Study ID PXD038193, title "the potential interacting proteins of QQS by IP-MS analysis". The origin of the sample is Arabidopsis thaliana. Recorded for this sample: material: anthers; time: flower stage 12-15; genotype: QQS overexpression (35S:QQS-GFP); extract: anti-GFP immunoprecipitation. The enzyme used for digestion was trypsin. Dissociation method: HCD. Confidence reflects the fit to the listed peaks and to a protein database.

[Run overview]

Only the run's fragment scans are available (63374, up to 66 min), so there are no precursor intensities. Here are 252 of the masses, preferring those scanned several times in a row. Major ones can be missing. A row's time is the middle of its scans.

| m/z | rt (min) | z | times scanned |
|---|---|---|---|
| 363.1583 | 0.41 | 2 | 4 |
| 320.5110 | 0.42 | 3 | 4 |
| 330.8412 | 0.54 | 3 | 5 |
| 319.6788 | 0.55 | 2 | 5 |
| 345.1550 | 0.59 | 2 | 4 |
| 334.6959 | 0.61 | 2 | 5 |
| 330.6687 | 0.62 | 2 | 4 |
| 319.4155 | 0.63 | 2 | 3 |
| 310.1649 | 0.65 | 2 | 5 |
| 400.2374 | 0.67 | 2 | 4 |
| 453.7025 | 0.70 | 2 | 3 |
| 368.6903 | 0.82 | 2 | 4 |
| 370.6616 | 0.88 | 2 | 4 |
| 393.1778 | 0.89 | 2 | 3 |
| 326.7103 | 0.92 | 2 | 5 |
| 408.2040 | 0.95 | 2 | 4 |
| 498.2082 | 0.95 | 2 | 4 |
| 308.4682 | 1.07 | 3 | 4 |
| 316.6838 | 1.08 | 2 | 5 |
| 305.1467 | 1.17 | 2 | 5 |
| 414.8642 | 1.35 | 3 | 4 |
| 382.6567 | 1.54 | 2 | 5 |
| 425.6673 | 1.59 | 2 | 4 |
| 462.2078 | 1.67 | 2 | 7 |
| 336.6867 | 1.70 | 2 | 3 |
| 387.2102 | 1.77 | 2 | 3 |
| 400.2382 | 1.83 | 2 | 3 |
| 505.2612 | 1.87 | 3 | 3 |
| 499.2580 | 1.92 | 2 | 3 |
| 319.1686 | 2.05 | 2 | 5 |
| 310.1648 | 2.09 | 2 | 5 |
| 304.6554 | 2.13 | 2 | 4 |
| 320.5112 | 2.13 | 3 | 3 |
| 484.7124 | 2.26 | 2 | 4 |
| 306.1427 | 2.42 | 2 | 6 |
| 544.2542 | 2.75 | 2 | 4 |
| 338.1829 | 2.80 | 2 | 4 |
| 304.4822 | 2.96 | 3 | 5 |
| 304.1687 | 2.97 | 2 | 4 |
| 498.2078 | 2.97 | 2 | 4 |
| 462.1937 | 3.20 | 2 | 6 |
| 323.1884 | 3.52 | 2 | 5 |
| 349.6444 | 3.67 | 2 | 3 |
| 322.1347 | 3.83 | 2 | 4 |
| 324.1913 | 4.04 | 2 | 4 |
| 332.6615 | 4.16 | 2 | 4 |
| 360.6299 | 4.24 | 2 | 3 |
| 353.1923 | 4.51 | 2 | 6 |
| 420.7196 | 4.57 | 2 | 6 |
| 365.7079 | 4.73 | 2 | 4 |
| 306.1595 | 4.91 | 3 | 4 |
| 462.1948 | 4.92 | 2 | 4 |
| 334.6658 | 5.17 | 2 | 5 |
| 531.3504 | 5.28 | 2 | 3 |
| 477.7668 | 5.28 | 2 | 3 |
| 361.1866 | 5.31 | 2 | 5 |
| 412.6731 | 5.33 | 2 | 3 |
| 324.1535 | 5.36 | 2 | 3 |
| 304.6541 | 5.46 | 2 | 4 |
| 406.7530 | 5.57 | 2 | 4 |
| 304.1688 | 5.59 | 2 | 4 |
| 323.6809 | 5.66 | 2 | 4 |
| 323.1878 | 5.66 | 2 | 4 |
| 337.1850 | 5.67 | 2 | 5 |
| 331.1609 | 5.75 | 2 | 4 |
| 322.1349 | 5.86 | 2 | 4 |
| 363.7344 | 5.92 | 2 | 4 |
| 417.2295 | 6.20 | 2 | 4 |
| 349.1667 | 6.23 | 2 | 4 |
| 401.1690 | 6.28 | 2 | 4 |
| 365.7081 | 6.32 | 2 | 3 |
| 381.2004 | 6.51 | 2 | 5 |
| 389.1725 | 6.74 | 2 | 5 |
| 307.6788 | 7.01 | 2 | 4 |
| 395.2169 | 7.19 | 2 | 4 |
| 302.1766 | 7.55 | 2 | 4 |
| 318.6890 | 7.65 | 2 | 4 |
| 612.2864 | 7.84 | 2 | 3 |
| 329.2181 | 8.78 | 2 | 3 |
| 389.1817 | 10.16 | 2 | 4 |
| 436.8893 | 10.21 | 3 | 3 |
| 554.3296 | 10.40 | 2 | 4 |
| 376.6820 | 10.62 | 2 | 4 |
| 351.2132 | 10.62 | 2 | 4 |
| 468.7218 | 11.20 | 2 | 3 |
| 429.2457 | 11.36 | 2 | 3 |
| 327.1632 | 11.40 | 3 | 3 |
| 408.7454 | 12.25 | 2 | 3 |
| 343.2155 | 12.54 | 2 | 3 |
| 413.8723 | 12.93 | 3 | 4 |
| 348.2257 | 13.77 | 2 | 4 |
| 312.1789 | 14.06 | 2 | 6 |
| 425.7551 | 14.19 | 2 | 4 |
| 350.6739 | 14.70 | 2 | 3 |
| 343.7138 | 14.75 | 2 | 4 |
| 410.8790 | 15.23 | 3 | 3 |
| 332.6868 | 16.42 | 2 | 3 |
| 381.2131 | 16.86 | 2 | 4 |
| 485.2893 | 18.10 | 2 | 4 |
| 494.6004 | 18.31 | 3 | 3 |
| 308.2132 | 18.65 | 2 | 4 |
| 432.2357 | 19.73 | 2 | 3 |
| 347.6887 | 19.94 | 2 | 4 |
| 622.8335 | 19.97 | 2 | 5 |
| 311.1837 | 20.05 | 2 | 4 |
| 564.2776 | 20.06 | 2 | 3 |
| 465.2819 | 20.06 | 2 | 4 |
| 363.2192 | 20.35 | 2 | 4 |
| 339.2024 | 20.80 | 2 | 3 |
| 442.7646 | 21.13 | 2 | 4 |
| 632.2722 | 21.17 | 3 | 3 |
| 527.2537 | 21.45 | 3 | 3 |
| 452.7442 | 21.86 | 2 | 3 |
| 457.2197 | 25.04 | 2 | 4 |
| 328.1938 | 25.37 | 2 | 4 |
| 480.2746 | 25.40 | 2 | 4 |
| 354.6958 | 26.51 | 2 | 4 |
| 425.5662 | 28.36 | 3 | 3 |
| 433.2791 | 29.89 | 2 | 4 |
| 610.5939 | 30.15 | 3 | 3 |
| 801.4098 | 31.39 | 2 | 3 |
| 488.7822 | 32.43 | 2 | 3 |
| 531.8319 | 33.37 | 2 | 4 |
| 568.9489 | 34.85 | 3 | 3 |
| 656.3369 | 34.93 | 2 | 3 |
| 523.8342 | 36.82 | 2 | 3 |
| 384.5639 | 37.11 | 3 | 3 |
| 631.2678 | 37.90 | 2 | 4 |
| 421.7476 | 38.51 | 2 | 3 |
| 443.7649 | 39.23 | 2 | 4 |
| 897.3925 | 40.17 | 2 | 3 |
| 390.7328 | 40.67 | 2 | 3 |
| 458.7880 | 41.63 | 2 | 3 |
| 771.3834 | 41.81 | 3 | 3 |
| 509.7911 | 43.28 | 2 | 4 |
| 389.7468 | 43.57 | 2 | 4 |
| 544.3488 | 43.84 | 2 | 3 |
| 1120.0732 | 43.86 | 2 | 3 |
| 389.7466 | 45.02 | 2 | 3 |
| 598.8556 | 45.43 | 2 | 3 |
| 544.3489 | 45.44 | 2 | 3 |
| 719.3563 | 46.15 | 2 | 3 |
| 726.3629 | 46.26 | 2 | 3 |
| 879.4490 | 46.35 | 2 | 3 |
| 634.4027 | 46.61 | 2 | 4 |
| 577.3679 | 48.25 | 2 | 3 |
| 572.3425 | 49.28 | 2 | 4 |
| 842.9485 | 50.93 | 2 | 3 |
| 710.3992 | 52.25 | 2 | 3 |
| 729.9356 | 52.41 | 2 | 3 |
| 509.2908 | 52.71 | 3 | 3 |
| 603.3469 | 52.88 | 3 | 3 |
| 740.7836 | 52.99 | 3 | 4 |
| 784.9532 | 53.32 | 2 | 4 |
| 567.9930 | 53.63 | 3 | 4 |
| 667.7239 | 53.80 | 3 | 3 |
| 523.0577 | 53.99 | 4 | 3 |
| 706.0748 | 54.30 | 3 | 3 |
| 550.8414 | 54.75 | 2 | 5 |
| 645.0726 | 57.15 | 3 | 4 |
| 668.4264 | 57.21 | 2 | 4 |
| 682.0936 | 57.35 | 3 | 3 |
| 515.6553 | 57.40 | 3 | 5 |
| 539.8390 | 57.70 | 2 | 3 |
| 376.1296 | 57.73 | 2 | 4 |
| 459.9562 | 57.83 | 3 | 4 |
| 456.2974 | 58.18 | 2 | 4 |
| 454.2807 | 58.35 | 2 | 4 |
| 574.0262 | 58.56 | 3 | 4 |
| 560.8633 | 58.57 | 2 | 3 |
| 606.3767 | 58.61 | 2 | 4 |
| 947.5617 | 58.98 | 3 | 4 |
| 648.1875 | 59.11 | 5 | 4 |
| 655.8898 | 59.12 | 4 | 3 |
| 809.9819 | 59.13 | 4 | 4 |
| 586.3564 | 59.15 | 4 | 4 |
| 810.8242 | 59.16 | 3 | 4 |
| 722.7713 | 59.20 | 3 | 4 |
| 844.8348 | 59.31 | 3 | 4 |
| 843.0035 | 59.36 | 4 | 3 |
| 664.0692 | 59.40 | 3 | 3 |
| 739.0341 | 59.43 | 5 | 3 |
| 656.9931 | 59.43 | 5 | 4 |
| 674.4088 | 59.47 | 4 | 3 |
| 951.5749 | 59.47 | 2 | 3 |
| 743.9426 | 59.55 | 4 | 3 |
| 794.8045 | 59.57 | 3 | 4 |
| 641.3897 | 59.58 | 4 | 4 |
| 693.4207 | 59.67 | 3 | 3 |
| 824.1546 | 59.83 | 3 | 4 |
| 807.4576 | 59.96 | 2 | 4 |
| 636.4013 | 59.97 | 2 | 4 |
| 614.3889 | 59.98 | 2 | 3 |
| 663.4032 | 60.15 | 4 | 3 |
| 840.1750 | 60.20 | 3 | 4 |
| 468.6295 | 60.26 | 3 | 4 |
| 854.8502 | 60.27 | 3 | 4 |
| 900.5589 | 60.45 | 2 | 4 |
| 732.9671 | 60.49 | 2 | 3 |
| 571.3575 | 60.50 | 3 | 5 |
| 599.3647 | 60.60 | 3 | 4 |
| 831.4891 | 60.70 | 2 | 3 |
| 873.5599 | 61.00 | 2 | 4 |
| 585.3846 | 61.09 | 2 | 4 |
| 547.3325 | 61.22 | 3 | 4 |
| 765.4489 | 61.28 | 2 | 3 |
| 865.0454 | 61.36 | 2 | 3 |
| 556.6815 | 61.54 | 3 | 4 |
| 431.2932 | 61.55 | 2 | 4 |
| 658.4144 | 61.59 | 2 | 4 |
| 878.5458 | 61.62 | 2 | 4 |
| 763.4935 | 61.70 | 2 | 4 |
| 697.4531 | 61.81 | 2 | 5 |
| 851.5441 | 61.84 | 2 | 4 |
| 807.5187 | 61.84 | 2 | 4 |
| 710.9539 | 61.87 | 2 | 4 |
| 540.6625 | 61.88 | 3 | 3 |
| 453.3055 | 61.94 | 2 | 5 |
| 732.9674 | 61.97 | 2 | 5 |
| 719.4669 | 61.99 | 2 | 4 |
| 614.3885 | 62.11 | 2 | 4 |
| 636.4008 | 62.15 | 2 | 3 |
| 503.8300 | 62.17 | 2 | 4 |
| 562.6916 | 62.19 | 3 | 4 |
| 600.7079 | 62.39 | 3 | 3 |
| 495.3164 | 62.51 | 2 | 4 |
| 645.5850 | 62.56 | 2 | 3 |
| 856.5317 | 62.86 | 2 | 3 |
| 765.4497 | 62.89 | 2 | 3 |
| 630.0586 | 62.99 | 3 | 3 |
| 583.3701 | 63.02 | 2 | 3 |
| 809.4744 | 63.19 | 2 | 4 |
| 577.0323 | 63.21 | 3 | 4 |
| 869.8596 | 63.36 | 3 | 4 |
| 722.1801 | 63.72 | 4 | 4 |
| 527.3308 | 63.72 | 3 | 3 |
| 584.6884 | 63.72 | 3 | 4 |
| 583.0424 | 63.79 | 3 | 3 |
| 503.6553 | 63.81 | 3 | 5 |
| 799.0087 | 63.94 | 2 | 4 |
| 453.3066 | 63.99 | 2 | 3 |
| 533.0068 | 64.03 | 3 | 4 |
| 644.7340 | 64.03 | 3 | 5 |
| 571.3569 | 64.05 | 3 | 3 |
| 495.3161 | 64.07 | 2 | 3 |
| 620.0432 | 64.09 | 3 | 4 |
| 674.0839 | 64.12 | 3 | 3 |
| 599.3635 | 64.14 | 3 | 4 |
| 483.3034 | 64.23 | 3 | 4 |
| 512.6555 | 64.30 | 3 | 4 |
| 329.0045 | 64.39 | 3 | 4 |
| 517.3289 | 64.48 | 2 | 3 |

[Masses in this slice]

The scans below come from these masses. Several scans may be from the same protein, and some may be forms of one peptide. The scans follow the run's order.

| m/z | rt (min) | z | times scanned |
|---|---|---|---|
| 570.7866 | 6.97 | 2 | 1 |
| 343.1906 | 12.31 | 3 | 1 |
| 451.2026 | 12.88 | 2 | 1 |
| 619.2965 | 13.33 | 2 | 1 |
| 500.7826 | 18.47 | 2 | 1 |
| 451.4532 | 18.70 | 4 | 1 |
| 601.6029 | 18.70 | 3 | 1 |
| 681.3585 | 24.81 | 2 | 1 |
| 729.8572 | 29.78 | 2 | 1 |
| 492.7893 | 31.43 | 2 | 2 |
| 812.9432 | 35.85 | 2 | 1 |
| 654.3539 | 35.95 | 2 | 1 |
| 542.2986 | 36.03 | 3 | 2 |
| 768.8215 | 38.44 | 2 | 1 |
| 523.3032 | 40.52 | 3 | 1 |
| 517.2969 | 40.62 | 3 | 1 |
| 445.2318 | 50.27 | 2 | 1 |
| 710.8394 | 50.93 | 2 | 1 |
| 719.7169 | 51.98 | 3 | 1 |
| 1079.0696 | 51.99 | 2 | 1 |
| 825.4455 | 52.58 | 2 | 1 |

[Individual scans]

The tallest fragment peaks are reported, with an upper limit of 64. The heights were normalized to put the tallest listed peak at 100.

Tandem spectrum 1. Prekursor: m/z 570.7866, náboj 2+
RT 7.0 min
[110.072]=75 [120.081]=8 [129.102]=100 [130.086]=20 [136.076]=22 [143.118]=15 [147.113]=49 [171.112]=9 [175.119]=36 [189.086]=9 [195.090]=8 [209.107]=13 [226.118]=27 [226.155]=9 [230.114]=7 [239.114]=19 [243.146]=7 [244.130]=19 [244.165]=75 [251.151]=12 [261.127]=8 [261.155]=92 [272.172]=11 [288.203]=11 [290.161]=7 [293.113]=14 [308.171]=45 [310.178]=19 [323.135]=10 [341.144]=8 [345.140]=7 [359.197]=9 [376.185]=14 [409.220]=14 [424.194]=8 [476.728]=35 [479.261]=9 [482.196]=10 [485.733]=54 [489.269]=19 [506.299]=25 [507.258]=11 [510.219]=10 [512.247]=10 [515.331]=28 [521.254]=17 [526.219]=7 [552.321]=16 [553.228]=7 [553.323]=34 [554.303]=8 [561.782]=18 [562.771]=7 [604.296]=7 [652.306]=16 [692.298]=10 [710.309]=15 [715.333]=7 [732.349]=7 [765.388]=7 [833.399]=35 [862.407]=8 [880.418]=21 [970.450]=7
Assignments: 147.113 [y1 +K], 261.155 [y2 +N], 376.185 [y3 +D], 489.269 [y4 +I], 604.296 [y5 +D], 732.349 [y6 +Q], 833.399 [y7 +T], 970.450 [y8 +H], 485.733 [y8++], 521.254 [y9++ +A], 171.112 [b2 +VA], 308.171 [b3 +H], 409.220 [b4 +T], 652.306 [b6 +QD], 765.388 [b7 +I], 880.418 [b8 +D], 129.102 [y1-H2O], 130.086 [y1-NH3], 243.146 [y2-H2O], 244.130 [y2-NH3], 715.333 [y6-NH3], 476.728 [y8-H2O++], 512.247 [y9-H2O++], 290.161 [b3-H2O], 862.407 [b8-H2O], 143.118 [a2], 561.782 [precursor-H2O++], 230.114 [int(TQ)], 239.114 [int(HT)], 345.140 [int(TQD)], 482.196 [int(HTQD)], 110.072 [imm H]
Peptide: VAHTQDIDNK (secure, 99%)
Protein: Probable pectinesterase 49 (PME49, Q9LY18)

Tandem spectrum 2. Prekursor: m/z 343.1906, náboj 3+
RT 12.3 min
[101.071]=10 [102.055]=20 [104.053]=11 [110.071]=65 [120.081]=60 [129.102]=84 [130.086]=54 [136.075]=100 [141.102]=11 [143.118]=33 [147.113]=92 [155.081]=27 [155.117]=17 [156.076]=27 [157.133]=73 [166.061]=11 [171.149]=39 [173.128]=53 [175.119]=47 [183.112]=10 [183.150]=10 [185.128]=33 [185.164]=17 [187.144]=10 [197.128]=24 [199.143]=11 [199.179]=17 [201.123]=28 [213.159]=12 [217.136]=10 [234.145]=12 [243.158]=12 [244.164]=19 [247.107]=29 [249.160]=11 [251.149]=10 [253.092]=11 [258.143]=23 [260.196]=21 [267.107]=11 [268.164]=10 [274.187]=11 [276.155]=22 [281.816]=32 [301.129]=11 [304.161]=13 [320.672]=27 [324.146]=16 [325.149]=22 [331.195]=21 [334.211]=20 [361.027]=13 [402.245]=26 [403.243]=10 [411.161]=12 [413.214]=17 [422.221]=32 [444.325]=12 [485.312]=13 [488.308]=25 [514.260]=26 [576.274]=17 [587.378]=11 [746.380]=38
Assignments: 147.113 [y1 +K], 276.155 [y2 +E], 413.214 [y3 +H], 576.274 [y4 +Y], 746.380 [y6 +GI], 422.221 [y7++ +P], 281.816 [y7+++], 185.128 [b2 +LA], 129.102 [y1-H2O], 130.086 [y1-NH3], 258.143 [y2-H2O], 157.133 [a2], 268.164 [int(PGI)], 102.055 [imm E], 110.071 [imm H], 136.075 [imm Y]
Peptide: LAPGIYHEK (probable, 95%)
Protein: Probable pectinesterase 49 (PME49, Q9LY18)

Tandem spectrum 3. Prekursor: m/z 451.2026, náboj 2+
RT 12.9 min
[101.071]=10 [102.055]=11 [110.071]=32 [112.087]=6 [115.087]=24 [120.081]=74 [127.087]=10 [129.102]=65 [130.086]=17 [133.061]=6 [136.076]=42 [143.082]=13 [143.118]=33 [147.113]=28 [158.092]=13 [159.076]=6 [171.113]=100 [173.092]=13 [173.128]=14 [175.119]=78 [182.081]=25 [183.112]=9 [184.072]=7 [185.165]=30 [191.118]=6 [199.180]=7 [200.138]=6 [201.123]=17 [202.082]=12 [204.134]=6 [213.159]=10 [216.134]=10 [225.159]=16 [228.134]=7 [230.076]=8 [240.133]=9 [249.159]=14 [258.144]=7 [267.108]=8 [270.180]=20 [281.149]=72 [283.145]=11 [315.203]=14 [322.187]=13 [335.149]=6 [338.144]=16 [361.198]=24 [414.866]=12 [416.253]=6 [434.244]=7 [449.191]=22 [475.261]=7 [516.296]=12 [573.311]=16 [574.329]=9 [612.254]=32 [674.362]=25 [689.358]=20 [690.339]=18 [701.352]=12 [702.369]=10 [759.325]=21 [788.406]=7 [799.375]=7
Assignments: 175.119 [y1 +R], 335.149 [y2 +C[Carbamidomethyl]], 449.191 [y3 +N], 612.254 [y4 +Y], 759.325 [y5 +F], 143.082 [b2 +AA], 158.092 [y1-NH3], 115.087 [a2], 112.087 [imm R-NH3], 120.081 [imm F], 136.076 [imm Y]
Peptide: AAFYNC[Carbamidomethyl]R (probable, 95%)
Protein: Probable pectinesterase 49 (PME49, Q9LY18)

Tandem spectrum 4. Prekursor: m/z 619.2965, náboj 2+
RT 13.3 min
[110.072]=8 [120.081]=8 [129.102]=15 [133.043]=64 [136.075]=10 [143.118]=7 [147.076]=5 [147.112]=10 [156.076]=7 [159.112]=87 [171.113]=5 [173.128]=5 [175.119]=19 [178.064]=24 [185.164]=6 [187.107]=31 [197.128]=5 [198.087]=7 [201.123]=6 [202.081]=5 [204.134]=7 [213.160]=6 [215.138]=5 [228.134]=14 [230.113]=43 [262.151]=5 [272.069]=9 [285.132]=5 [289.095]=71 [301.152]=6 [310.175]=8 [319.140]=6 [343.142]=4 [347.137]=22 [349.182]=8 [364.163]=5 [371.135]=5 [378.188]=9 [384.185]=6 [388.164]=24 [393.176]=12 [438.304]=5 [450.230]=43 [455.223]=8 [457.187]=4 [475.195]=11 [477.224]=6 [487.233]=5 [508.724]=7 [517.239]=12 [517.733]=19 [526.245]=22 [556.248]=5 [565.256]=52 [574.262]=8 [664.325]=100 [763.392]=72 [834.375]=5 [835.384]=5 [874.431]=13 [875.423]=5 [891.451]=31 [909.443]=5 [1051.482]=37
Assignments: 175.119 [y1 +R], 262.151 [y2 +S], 349.182 [y3 +S], 450.230 [y4 +T], 565.256 [y5 +D], 664.325 [y6 +V], 763.392 [y7 +V], 891.451 [y8 +Q], 1051.482 [y9 +C[Carbamidomethyl]], 526.245 [y9++], 187.107 [b2 +SV], 347.137 [b3 +C[Carbamidomethyl]], 475.195 [b4 +Q], 574.262 [b5 +V], 874.431 [y8-NH3], 517.239 [y9-H2O++], 517.733 [y9-NH3++], 457.187 [b4-H2O], 556.248 [b5-H2O], 159.112 [a2], 319.140 [a3], 228.134 [int(QV)], 289.095 [int(C[Carbamidomethyl]Q)], 388.164 [int(VC[Carbamidomethyl]Q)], 487.233 [int(VC[Carbamidomethyl]QV)], 133.043 [imm C(cam)]
Peptide: SVC[Carbamidomethyl]QVVDTSSR (secure, 99%)
Protein: Eukaryotic initiation factor 4A-III homolog (EIF4A3, Q94A52)

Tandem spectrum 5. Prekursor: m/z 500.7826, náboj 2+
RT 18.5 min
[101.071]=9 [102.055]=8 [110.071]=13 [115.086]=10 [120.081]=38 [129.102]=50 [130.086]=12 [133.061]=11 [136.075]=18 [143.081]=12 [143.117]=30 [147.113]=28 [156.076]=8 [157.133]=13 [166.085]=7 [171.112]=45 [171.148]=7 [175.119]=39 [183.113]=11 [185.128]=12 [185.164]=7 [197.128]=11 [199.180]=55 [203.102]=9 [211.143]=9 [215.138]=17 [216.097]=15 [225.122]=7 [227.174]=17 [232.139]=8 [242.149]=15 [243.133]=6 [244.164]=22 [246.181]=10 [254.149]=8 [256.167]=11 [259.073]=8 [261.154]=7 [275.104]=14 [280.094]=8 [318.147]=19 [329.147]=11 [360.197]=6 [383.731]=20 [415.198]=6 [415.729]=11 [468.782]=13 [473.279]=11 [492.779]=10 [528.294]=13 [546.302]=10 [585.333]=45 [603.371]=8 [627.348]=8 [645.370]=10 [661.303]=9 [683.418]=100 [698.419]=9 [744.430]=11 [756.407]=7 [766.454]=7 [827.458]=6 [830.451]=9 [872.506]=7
Assignments: 175.119 [y1 +R], 232.139 [y2 +G], 360.197 [y3 +Q], 473.279 [y4 +L], 683.418 [y6 +PI], 830.451 [y7 +M[Oxidation]], 415.729 [y7++], 171.112 [b2 +AV], 318.147 [b3 +M[Oxidation]], 415.198 [b4 +P], 766.454 [y7-CH4SO], 383.731 [y7-CH4SO++], 254.149 [b3-CH4SO], 143.117 [a2], 468.782 [precursor-CH4SO++], 101.071 [imm Q]
Peptide: AVM[Oxidation]PILQGR (secure, 99%)
Protein: Eukaryotic initiation factor 4A-III homolog (EIF4A3, Q94A52)

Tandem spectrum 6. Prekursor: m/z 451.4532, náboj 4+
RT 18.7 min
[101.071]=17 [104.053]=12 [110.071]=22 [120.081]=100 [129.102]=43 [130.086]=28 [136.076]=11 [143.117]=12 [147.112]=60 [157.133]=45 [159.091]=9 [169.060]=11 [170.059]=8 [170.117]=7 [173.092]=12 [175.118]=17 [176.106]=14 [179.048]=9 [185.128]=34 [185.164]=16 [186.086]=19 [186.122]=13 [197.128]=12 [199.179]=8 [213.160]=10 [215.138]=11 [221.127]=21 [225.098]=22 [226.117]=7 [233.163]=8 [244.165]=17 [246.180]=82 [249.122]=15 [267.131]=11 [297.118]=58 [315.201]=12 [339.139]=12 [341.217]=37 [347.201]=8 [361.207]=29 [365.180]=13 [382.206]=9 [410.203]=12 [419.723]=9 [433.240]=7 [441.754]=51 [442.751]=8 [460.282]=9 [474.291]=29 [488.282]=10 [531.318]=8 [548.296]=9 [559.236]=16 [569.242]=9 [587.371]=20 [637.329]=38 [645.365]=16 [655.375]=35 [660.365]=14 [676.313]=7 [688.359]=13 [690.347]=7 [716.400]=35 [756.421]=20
Assignments: 147.112 [y1 +K], 559.236 [y10++], 225.098 [b2 +SH], 339.139 [b3 +N], 129.102 [y1-H2O], 130.086 [y1-NH3], 569.242 [b5-H2O], 101.071 [imm Q], 104.053 [imm M], 110.071 [imm H], 120.081 [imm F]
Peptide: SHNFTVSSMHGDMPQK (probable, 90%)
Protein: Eukaryotic initiation factor 4A-III homolog (EIF4A3, Q94A52)

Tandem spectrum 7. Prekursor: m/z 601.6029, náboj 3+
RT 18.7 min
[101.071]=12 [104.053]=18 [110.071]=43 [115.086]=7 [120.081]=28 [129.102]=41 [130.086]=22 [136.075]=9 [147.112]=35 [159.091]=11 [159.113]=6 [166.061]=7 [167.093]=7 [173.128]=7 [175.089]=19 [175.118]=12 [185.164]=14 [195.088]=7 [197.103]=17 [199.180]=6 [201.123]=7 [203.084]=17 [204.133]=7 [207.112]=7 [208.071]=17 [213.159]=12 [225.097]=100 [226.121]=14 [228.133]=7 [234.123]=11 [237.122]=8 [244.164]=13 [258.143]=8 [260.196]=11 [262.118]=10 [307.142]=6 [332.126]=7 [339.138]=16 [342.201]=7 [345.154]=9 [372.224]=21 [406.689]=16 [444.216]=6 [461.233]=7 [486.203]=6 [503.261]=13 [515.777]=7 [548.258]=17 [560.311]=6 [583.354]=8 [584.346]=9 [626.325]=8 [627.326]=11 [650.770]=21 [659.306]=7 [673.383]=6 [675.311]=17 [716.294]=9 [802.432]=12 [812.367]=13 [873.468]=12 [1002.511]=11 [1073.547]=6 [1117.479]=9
Same neutral mass as scan 6, at another charge and at about the same time. The peaks in common include scan 6's b2, b3 and y1.
Assignments: 147.112 [y1 +K], 372.224 [y3 +PQ], 503.261 [y4 +M], 675.311 [y6 +GD], 812.367 [y7 +H], 406.689 [y7++], 1117.479 [y10 +SSM], 659.306 [y12++ +TV], 225.097 [b2 +SH], 339.138 [b3 +N], 486.203 [b4 +F], 650.770 [b12++], 716.294 [b13++ +M], 129.102 [y1-H2O], 130.086 [y1-NH3], 258.143 [y2-NH3], 197.103 [a2], 167.093 [int(HG-CO)], 173.128 [int(TV-CO)], 195.088 [int(HG)], 201.123 [int(TV)], 234.123 [int(NF-CO)], 262.118 [int(NF)], 101.071 [imm Q], 104.053 [imm M], 110.071 [imm H], 120.081 [imm F]
Peptide: SHNFTVSSMHGDMPQK (secure, 99%)
Protein: Eukaryotic initiation factor 4A-III homolog (EIF4A3, Q94A52)

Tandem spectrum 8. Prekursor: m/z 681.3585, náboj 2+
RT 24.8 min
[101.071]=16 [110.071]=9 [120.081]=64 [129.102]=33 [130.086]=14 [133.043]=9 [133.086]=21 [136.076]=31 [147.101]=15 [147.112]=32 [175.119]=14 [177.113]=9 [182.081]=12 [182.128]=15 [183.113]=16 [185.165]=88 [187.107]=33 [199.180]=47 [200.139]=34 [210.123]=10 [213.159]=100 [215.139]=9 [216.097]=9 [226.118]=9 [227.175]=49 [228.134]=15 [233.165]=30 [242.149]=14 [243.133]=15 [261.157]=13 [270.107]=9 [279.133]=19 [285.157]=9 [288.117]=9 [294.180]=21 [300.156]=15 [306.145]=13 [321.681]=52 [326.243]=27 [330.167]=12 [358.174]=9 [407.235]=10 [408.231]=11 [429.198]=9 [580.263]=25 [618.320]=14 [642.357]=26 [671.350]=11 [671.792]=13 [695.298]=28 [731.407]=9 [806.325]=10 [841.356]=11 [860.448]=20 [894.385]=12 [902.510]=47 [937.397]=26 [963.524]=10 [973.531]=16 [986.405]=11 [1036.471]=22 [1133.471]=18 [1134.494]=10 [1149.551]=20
Assignments: 147.112 [y1 +K], 294.180 [y2 +F], 695.298 [y7], 937.397 [y9 +NQ], 1036.471 [y10 +V], 1149.551 [y11 +I], 213.159 [b2 +VI], 326.243 [b3 +I], 129.102 [y1-H2O], 130.086 [y1-NH3], 806.325 [y8-NH3], 185.165 [a2], 101.071 [imm Q], 120.081 [imm F]
Peptide: VIIVNQN[Deamidated]GGGDFK (secure, 98%)
Protein: Probable pectinesterase 49 (PME49, Q9LY18)

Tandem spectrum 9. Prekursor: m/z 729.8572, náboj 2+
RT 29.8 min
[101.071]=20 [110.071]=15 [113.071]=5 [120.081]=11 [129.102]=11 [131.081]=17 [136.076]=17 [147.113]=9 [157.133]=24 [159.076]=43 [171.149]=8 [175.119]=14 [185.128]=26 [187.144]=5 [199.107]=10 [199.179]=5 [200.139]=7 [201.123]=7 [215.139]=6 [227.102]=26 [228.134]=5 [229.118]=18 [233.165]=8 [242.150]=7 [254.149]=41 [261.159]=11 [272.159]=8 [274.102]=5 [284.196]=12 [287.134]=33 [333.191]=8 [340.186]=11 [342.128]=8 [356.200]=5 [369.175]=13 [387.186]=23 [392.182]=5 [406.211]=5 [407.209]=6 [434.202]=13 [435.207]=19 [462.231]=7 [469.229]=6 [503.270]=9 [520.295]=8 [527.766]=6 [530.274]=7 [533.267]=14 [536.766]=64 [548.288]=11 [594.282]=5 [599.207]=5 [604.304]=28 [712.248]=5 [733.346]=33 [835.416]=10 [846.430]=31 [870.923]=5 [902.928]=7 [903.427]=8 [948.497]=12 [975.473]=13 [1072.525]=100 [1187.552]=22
Assignments: 175.119 [y1 +R], 333.191 [y3 +AS], 462.231 [y4 +E], 533.267 [y5 +A], 604.304 [y6 +A], 733.346 [y7 +E], 846.430 [y8 +L], 975.473 [y9 +E], 1072.525 [y10 +P], 536.766 [y10++], 1187.552 [y11 +D], 594.282 [y11++], 159.076 [b2 +GT], 272.159 [b3 +L], 387.186 [b4 +D], 527.766 [y10-H2O++], 254.149 [b3-H2O], 369.175 [b4-H2O], 131.081 [a2], 187.144 [int(TL-CO)], 199.107 [int(PE-CO)], 201.123 [int(LD-CO)], 215.139 [int(TL)], 227.102 [int(PE)], 229.118 [int(LD)], 340.186 [int(PEL)], 342.128 [int(DPE)], 469.229 [int(PELE)]
Peptide: GTLDPELEAAEASR (secure, 99%)
Protein: Probable pectinesterase 49 (PME49, Q9LY18)

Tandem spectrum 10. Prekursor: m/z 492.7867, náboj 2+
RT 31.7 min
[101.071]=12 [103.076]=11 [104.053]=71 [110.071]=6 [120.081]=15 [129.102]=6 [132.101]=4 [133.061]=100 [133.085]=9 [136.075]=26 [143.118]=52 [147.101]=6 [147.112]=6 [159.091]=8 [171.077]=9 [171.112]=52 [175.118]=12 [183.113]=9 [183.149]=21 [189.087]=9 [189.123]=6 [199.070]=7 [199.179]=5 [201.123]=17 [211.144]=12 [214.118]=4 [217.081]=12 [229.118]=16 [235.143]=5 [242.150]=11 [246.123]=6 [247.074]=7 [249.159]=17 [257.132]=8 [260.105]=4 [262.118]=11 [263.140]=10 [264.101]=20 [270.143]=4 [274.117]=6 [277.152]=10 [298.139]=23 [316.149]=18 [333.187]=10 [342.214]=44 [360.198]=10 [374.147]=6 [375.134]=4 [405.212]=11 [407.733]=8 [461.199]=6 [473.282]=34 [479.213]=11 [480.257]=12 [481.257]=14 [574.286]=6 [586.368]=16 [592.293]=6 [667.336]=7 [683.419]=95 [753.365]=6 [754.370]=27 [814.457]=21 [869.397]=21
Relative to scan 5, this peptide measures about 15.99 Da lighter. The peaks in common include scan 5's b2, y1, y3, y4 and y6. Moved by the same mass, divided by the ion's charge: scan 5's y7 to 814.457, y7++ to 407.733.
Assignments: 175.118 [y1 +R], 360.198 [y3 +QG], 473.282 [y4 +L], 586.368 [y5 +I], 683.419 [y6 +P], 342.214 [y6++], 814.457 [y7 +M], 407.733 [y7++], 171.112 [b2 +AV], 143.118 [a2], 101.071 [imm Q], 104.053 [imm M]
Peptide: AVMPILQGR (secure, 99%)
Protein: Eukaryotic initiation factor 4A-III homolog (EIF4A3, Q94A52)
Probable second peptide in the scan: IDSWFGTR/2 at m/z 491.24, with 229.118 [b2], 316.149 [b3], 333.187 [y3], 480.257 [y4], 753.365 [y6]

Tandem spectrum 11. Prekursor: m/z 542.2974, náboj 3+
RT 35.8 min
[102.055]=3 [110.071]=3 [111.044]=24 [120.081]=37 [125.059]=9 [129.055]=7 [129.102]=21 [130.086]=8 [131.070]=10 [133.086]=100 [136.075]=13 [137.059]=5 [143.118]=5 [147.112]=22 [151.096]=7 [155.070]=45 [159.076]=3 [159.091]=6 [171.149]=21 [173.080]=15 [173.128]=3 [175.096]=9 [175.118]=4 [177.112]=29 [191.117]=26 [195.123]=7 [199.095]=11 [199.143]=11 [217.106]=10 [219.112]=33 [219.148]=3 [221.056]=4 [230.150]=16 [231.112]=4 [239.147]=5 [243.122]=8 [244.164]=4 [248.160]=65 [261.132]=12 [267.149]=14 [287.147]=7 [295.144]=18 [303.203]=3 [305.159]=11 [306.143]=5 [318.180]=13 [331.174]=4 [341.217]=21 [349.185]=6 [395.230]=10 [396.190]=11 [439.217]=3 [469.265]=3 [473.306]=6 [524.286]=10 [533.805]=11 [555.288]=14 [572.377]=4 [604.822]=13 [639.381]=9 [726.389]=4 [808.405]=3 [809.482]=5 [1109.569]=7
Assignments: 147.112 [y1 +K], 303.203 [y3 +GV], 473.306 [y5 +GL], 572.377 [y6 +V], 469.265 [y10++], 1109.569 [y12 +GD], 555.288 [y12++], 604.822 [y13++ +V], 219.112 [b2 +AF], 318.180 [b3 +V], 129.102 [y1-H2O], 130.086 [y1-NH3], 191.117 [a2], 110.071 [imm H], 120.081 [imm F]
Peptide: AFVVVGDGNGHVGLGVK (secure, 99%)
Protein: Small ribosomal subunit protein uS5x (RPS2C, P49688) (or a close relative)

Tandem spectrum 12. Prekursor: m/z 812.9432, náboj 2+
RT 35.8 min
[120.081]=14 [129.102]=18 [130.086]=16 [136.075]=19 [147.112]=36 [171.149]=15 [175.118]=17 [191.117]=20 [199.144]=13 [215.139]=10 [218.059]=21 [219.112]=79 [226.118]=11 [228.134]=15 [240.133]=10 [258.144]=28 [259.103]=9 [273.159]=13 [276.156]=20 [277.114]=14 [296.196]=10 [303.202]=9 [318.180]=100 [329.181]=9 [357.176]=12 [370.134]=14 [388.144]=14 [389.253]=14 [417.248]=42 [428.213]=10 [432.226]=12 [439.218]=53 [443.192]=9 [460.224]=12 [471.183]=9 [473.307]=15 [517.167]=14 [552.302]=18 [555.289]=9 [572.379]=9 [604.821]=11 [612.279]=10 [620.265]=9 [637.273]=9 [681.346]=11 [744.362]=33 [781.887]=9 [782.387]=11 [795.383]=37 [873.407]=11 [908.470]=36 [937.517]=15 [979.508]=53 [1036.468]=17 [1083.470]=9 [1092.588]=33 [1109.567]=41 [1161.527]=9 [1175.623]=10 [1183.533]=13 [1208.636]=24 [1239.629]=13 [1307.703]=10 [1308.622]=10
The same neutral mass as scan 11, in a different charge state and at about the same time. Shared peaks include scan 11's b3, y1, y3, y5, y6, y12, y12++ and y13++.
Assignments: 147.112 [y1 +K], 303.202 [y3 +GV], 473.307 [y5 +GL], 572.379 [y6 +V], 937.517 [y10], 1109.567 [y12 +GD], 555.289 [y12++], 1208.636 [y13 +V], 604.821 [y13++], 1307.703 [y14 +V], 219.112 [b2 +AF], 318.180 [b3 +V], 417.248 [b4 +V], 129.102 [y1-H2O], 130.086 [y1-NH3], 681.346 [b15-H2O++], 191.117 [a2], 389.253 [a4], 228.134 [int(GLG)], 120.081 [imm F]
Peptide: AFVVVGDGNGHVGLGVK (secure, 99%)
Protein: Small ribosomal subunit protein uS5x (RPS2C, P49688) (or a close relative)

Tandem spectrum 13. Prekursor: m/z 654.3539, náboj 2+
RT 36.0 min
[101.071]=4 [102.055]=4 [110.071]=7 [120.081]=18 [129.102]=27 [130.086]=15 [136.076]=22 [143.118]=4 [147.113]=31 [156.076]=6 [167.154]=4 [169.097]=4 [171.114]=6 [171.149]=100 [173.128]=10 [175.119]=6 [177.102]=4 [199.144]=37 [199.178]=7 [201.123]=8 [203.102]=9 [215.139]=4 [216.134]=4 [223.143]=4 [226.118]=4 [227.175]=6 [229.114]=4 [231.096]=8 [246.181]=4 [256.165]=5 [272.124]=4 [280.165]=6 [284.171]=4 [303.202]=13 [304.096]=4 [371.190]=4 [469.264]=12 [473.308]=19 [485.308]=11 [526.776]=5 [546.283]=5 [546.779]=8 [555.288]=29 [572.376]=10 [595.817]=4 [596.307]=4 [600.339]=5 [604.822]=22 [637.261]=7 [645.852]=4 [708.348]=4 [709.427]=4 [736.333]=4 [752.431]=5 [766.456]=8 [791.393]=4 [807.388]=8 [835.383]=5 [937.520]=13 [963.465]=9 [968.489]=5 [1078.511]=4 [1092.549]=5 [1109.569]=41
Compared with scan 11, the neutral mass is about 317.18 Da lighter. Shared peaks include scan 11's y1, y3, y5, y6, y10++, y12, y12++ and y13++.
Assignments: 147.113 [y1 +K], 246.181 [y2 +V], 303.202 [y3 +G], 473.308 [y5 +GL], 572.376 [y6 +V], 766.456 [y8 +GH], 937.520 [y10 +GN], 469.264 [y10++], 526.776 [y11++ +D], 1109.569 [y12 +G], 555.288 [y12++], 604.822 [y13++ +V], 199.144 [b2 +VV], 256.165 [b3 +G], 371.190 [b4 +D], 736.333 [b8], 129.102 [y1-H2O], 130.086 [y1-NH3], 1092.549 [y12-NH3], 546.283 [y12-H2O++], 546.779 [y12-NH3++], 595.817 [y13-H2O++], 596.307 [y13-NH3++], 171.149 [a2], 143.118 [int(GL-CO)], 171.114 [int(GL)], 272.124 [int(VGD)], 110.071 [imm H]
Peptide: VVGDGNGHVGLGVK (secure, 99%)
Protein: Small ribosomal subunit protein uS5x (RPS2C, P49688) (or a close relative)

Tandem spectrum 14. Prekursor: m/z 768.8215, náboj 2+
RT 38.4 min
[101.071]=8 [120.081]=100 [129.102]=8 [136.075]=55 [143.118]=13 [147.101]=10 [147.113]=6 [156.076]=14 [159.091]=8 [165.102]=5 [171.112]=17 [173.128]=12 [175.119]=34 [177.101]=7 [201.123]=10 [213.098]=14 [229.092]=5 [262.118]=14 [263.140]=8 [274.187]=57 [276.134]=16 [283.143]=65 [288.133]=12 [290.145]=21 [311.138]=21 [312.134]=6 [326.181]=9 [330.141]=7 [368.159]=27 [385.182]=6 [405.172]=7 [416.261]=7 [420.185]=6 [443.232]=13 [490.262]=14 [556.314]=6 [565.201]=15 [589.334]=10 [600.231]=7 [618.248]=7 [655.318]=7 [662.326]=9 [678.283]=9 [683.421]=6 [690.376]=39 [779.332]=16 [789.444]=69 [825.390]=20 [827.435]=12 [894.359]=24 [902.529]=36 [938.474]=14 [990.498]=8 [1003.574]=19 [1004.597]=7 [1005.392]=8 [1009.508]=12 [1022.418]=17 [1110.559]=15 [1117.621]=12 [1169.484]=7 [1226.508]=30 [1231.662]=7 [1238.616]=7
Assignments: 175.119 [y1 +R], 290.145 [y2 +D], 405.172 [y3 +D], 565.201 [y4 +C[Carbamidomethyl]], 678.283 [y5 +L], 779.332 [y6 +T], 894.359 [y7 +D], 1022.418 [y8 +Q], 1169.484 [y9 +F], 1226.508 [y10 +G], 311.138 [b2 +FY], 368.159 [b3 +G], 1005.392 [y8-NH3], 283.143 [a2], 276.134 [int(FQ)], 101.071 [imm Q], 120.081 [imm F], 136.075 [imm Y]
Peptide: FYGFQDTLC[Carbamidomethyl]DDR (secure, 99%)
Protein: Probable pectinesterase 49 (PME49, Q9LY18)

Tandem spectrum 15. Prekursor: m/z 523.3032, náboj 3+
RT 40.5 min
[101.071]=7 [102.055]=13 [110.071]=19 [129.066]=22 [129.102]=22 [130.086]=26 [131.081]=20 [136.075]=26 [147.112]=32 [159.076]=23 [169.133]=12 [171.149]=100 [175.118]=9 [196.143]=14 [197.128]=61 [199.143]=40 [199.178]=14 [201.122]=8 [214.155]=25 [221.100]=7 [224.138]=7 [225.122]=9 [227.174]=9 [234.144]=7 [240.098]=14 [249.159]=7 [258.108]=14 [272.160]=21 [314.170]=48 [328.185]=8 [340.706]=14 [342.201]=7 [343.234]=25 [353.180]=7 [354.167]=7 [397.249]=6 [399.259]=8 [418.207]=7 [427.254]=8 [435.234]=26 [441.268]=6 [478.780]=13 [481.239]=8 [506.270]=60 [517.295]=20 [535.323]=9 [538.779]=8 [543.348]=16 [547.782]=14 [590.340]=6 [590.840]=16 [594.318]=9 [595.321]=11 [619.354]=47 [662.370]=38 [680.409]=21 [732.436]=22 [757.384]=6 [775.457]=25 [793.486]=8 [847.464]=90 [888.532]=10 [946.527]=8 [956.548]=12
Assignments: 147.112 [y1 +K], 343.234 [y3 +PV], 543.348 [y5 +SL], 680.409 [y6 +H], 340.706 [y6++], 793.486 [y7 +L], 397.249 [y7++], 956.548 [y8 +Y], 478.780 [y8++], 535.323 [y9++ +I], 129.102 [y1-H2O], 130.086 [y1-NH3], 590.340 [y10-H2O++], 590.840 [y10-NH3++], 224.138 [b2-H2O], 225.122 [b2-NH3], 353.180 [b3-H2O], 354.167 [b3-NH3], 481.239 [b4-H2O], 594.318 [b5-H2O], 757.384 [b6-H2O], 547.782 [b9-H2O++], 101.071 [a1], 214.155 [a2], 517.295 [precursor-H2O+++], 435.234 [int(HSLP)], 102.055 [imm E], 110.071 [imm H], 136.075 [imm Y]
Peptide: QIEQIYLHSLPVK (probable, 90%)
Protein: Small ribosomal subunit protein uS5x (RPS2C, P49688)
Probable second peptide in the scan: SALLSELVSK/2 at m/z 523.81, with 159.076 [b2], 234.144 [y2], 272.160 [b3], 662.370 [y6], 775.457 [y7], 888.532 [y8]

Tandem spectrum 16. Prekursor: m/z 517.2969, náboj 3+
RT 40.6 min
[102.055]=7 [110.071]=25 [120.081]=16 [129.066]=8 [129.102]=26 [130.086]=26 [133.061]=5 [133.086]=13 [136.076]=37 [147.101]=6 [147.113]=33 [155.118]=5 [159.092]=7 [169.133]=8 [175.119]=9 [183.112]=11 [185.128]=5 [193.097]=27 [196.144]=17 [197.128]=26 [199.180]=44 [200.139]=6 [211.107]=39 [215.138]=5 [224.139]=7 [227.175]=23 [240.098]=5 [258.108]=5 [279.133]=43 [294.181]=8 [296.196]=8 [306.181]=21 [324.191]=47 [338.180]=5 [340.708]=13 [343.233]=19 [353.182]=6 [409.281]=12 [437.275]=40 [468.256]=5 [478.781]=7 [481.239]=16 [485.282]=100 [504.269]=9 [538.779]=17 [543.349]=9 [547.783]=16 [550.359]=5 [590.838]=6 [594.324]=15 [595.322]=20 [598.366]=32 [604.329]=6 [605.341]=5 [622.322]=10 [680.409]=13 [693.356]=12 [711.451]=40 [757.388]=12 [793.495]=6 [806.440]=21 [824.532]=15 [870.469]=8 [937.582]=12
Against scan 15, this peptide measures about 18.02 Da lighter. Shared peaks include that scan's y1, y3, y5, y6, y6++, y7 and y8++.
Assignments: 147.113 [y1 +K], 343.233 [y3 +PV], 543.349 [y5 +SL], 680.409 [y6 +H], 340.708 [y6++], 793.495 [y7 +L], 478.781 [y8++ +Y], 353.182 [b3 +QIE[Dehydrated]], 481.239 [b4 +Q], 594.324 [b5 +I], 757.388 [b6 +Y], 870.469 [b7 +L], 504.269 [b8++ +H], 547.783 [b9++ +S], 604.329 [b10++ +L], 129.102 [y1-H2O], 130.086 [y1-NH3], 590.838 [y10-NH3++], 224.139 [b2-H2O], 538.779 [b9-H2O++], 595.322 [b10-H2O++], 338.180 [int(LHS)], 110.071 [imm H], 136.076 [imm Y]
Peptide: QIE[Dehydrated]QIYLHSLPVK (probable, 85%)
Protein: Small ribosomal subunit protein uS5x (RPS2C, P49688)

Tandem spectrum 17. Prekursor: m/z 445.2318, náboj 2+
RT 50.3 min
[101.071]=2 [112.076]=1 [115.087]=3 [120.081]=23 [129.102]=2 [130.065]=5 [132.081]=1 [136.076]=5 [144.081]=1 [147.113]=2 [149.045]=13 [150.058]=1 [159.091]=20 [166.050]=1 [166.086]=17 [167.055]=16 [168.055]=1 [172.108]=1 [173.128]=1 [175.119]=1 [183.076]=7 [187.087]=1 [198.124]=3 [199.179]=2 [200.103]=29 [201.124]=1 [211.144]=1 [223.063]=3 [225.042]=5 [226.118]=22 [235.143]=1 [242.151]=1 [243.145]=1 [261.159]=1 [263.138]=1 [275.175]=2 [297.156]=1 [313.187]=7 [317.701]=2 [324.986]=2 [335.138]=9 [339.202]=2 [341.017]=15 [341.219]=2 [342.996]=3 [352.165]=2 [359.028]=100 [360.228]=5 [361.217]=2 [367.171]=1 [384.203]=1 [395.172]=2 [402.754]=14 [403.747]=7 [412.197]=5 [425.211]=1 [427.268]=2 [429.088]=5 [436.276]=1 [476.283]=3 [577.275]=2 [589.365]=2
Assignments: 166.086 [y1 +F], 352.165 [y2 +W], 577.275 [y4 +PQ], 200.103 [b2 +AQ], 313.187 [b3 +I], 183.076 [b2-NH3], 172.108 [a2], 339.202 [int(QIP)], 412.197 [int(PQW)], 101.071 [imm Q], 120.081 [imm F], 159.091 [imm W]
Peptide: AQIPQWF (probable, 85%)
Protein: Probable pectinesterase 49 (PME49, Q9LY18) (or a close relative)

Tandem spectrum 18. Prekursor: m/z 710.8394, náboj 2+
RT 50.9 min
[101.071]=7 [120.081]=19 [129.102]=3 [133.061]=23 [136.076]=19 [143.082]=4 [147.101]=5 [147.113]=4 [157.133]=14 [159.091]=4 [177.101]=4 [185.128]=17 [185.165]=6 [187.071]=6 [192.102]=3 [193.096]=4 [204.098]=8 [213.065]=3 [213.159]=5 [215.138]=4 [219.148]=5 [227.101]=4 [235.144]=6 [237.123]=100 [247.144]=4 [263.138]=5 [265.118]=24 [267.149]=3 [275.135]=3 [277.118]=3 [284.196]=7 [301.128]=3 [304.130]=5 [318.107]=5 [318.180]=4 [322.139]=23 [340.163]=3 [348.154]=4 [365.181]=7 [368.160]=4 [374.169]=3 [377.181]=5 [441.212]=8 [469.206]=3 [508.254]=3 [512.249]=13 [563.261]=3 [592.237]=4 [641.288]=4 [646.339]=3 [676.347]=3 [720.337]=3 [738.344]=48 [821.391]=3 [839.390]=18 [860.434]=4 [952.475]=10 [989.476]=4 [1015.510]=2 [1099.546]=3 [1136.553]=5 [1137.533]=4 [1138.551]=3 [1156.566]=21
Assignments: 147.113 [y1 +K], 365.181 [y2 +W[Dioxidation]], 512.249 [y3 +F], 641.288 [y4 +E], 738.344 [y5 +P], 839.390 [y6 +T], 952.475 [y7 +L], 1099.546 [y8 +F], 1156.566 [y9 +G], 265.118 [b2 +TY], 322.139 [b3 +G], 469.206 [b4 +F], 129.102 [y1-H2O], 348.154 [y2-NH3], 720.337 [y5-H2O], 1138.551 [y9-H2O], 304.130 [b3-H2O], 237.123 [a2], 441.212 [a4], 215.138 [int(LT)], 227.101 [int(PE)], 277.118 [int(EF)], 318.180 [int(GFL)], 368.160 [int(YGF)], 374.169 [int(PEF)], 592.237 [int(PEFW[Dioxidation])], 120.081 [imm F], 136.076 [imm Y], 159.091 [imm W]
Peptide: TYGFLTPEFW[Dioxidation]K (probable, 90%)
Protein: Small ribosomal subunit protein uS5x (RPS2C, P49688) (or a close relative)

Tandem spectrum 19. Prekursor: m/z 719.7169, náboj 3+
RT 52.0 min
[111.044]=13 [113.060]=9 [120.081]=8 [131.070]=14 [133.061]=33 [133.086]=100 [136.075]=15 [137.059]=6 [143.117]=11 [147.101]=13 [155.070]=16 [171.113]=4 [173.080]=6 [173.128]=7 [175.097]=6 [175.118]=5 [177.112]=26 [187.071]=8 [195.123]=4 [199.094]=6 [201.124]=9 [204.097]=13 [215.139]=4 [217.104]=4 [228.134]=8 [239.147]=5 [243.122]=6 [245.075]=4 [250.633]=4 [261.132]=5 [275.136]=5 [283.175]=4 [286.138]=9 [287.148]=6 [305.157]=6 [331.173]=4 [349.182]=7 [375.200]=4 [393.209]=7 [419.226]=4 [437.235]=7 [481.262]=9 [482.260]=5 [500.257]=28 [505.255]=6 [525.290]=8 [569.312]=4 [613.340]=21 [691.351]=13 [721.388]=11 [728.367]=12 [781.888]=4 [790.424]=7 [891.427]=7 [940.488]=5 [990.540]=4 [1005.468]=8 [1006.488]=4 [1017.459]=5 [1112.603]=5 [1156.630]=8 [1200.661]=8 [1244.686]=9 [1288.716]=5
Assignments: 175.118 [y1 +R], 500.257 [y4 +PNN], 250.633 [y4++], 613.340 [y5 +L], 728.367 [y6 +D], 891.427 [y7 +Y], 1005.468 [y8 +N], 171.113 [b2 +GI], 286.138 [b3 +D], 143.117 [a2], 136.075 [imm Y]
Peptide: GIDVQQVSLVINYDLPNNR (probable, 90%)
Protein: Eukaryotic initiation factor 4A-III homolog (EIF4A3, Q94A52)

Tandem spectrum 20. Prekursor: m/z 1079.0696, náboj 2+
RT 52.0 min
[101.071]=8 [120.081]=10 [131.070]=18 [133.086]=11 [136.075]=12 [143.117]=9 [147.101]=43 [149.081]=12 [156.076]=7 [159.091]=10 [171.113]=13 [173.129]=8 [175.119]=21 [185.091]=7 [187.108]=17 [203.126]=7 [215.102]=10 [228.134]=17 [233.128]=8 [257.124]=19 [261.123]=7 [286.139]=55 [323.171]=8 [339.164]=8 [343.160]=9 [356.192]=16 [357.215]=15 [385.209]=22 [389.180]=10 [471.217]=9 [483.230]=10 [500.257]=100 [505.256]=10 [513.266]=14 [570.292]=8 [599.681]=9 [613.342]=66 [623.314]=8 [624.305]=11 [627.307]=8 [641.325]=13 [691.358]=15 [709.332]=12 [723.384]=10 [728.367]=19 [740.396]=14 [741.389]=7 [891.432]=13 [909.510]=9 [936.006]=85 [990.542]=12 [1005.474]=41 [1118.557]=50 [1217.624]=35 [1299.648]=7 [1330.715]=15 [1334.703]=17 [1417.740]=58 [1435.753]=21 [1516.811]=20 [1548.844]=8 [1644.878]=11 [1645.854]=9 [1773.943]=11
The same neutral mass as scan 19, at another charge and at about the same time. Recurring here: that scan's b2, b3, y1, y4, y5, y6, y7 and y8.
Assignments: 175.119 [y1 +R], 500.257 [y4 +PNN], 613.342 [y5 +L], 728.367 [y6 +D], 891.432 [y7 +Y], 1005.474 [y8 +N], 1118.557 [y9 +I], 1217.624 [y10 +V], 1330.715 [y11 +L], 1417.740 [y12 +S], 1516.811 [y13 +V], 1644.878 [y14 +Q], 171.113 [b2 +GI], 286.139 [b3 +D], 385.209 [b4 +V], 513.266 [b5 +Q], 641.325 [b6 +Q], 740.396 [b7 +V], 483.230 [y4-NH3], 623.314 [b6-H2O], 624.305 [b6-NH3], 143.117 [a2], 357.215 [a4], 187.108 [int(VS)], 215.102 [int(DV)], 228.134 [int(VQ)], 257.124 [int(QQ)], 343.160 [int(DVQ)], 356.192 [int(VQQ)], 471.217 [int(DVQQ)], 101.071 [imm Q], 136.075 [imm Y]
Peptide: GIDVQQVSLVINYDLPNNR (secure, 99%)
Protein: Eukaryotic initiation factor 4A-III homolog (EIF4A3, Q94A52)

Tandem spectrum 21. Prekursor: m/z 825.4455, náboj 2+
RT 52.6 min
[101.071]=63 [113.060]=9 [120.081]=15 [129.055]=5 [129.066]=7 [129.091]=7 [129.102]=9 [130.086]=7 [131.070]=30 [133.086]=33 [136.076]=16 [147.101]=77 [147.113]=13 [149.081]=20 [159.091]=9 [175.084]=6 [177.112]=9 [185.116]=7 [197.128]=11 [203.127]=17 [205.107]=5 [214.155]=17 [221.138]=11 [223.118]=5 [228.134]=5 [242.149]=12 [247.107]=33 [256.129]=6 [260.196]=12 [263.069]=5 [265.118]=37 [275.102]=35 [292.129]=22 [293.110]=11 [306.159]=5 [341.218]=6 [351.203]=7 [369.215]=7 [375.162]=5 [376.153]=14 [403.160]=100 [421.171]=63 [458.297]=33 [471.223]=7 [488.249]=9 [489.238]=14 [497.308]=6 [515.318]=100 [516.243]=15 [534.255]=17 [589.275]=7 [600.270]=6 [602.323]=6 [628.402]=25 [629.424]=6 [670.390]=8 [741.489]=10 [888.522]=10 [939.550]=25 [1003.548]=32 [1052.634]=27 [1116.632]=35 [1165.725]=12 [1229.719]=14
Assignments: 147.113 [y1 +K], 260.196 [y2 +L], 458.297 [y4 +PT], 515.318 [y5 +G], 628.402 [y6 +I], 741.489 [y7 +L], 888.522 [y8 +M[Oxidation]], 1003.548 [y9 +D], 1116.632 [y10 +I], 1229.719 [y11 +I], 293.110 [b2 +EY], 421.171 [b3 +Q], 534.255 [b4 +I], 129.102 [y1-H2O], 130.086 [y1-NH3], 497.308 [y5-H2O], 939.550 [y9-CH4SO], 1052.634 [y10-CH4SO], 1165.725 [y11-CH4SO], 670.390 [y12-H2O++], 275.102 [b2-H2O], 403.160 [b3-H2O], 516.243 [b4-H2O], 265.118 [a2], 214.155 [int(QI-CO)], 242.149 [int(QI)], 256.129 [int(GPT)], 263.069 [int(DM[Oxidation])], 292.129 [int(YQ)], 369.215 [int(IGPT)], 376.153 [int(IDM[Oxidation])], 489.238 [int(IIDM[Oxidation])], 101.071 [imm Q], 136.076 [imm Y]
Peptide: EYQIIDM[Oxidation]LIGPTLK (secure, 99%)
Protein: Small ribosomal subunit protein uS5x (RPS2C, P49688)

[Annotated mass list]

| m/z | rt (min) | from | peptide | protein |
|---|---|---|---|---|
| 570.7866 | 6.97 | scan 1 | VAHTQDIDNK | PME49 |
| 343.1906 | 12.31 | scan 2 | LAPGIYHEK | PME49 |
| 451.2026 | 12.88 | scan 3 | AAFYNC[Carbamidomethyl]R | PME49 |
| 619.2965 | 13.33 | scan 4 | SVC[Carbamidomethyl]QVVDTSSR | EIF4A3 |
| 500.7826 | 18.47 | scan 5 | AVM[Oxidation]PILQGR | EIF4A3 |
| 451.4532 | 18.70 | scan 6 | SHNFTVSSMHGDMPQK | EIF4A3 |
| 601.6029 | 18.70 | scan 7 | SHNFTVSSMHGDMPQK | EIF4A3 |
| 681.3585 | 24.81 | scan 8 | VIIVNQN[Deamidated]GGGDFK | PME49 |
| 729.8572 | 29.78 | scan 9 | GTLDPELEAAEASR | PME49 |
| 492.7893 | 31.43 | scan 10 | AVMPILQGR | EIF4A3 |
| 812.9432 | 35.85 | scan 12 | AFVVVGDGNGHVGLGVK | RPS2C (or a close relative) |
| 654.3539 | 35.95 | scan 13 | VVGDGNGHVGLGVK | RPS2C (or a close relative) |
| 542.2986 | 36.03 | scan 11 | AFVVVGDGNGHVGLGVK | RPS2C (or a close relative) |
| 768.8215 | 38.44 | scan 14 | FYGFQDTLC[Carbamidomethyl]DDR | PME49 |
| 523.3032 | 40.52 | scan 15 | QIEQIYLHSLPVK | RPS2C |
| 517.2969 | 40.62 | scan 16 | QIE[Dehydrated]QIYLHSLPVK | RPS2C |
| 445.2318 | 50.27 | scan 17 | AQIPQWF | PME49 (or a close relative) |
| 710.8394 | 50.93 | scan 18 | TYGFLTPEFW[Dioxidation]K | RPS2C (or a close relative) |
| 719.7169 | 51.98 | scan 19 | GIDVQQVSLVINYDLPNNR | EIF4A3 |
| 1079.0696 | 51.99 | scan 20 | GIDVQQVSLVINYDLPNNR | EIF4A3 |
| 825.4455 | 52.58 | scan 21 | EYQIIDM[Oxidation]LIGPTLK | RPS2C |

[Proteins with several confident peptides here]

- Scans 1, 2, 3, 8, 9, 14 and 17: 7 peptides of Probable pectinesterase 49 (PME49, Q9LY18). These scans cover residues 33-39, 51-64, 66-78, 99-107, 185-203 and 329-338 of its 361 residues. 1 of the peptides could also come from a close relative.
- Scans 4, 5, 6, 7, 10, 19 and 20: 4 peptides of Eukaryotic initiation factor 4A-III homolog (EIF4A3, Q94A52). These scans cover residues 65-73, 92-102, 296-311 and 337-355 of its 408 residues.
- Scans 11, 12, 13, 15, 16, 18 and 21: 5 peptides of Small ribosomal subunit protein uS5x (RPS2C, P49688). These scans cover residues 71-97, 120-136 and 241-251 of its 285 residues. 3 of the peptides could also come from a close relative.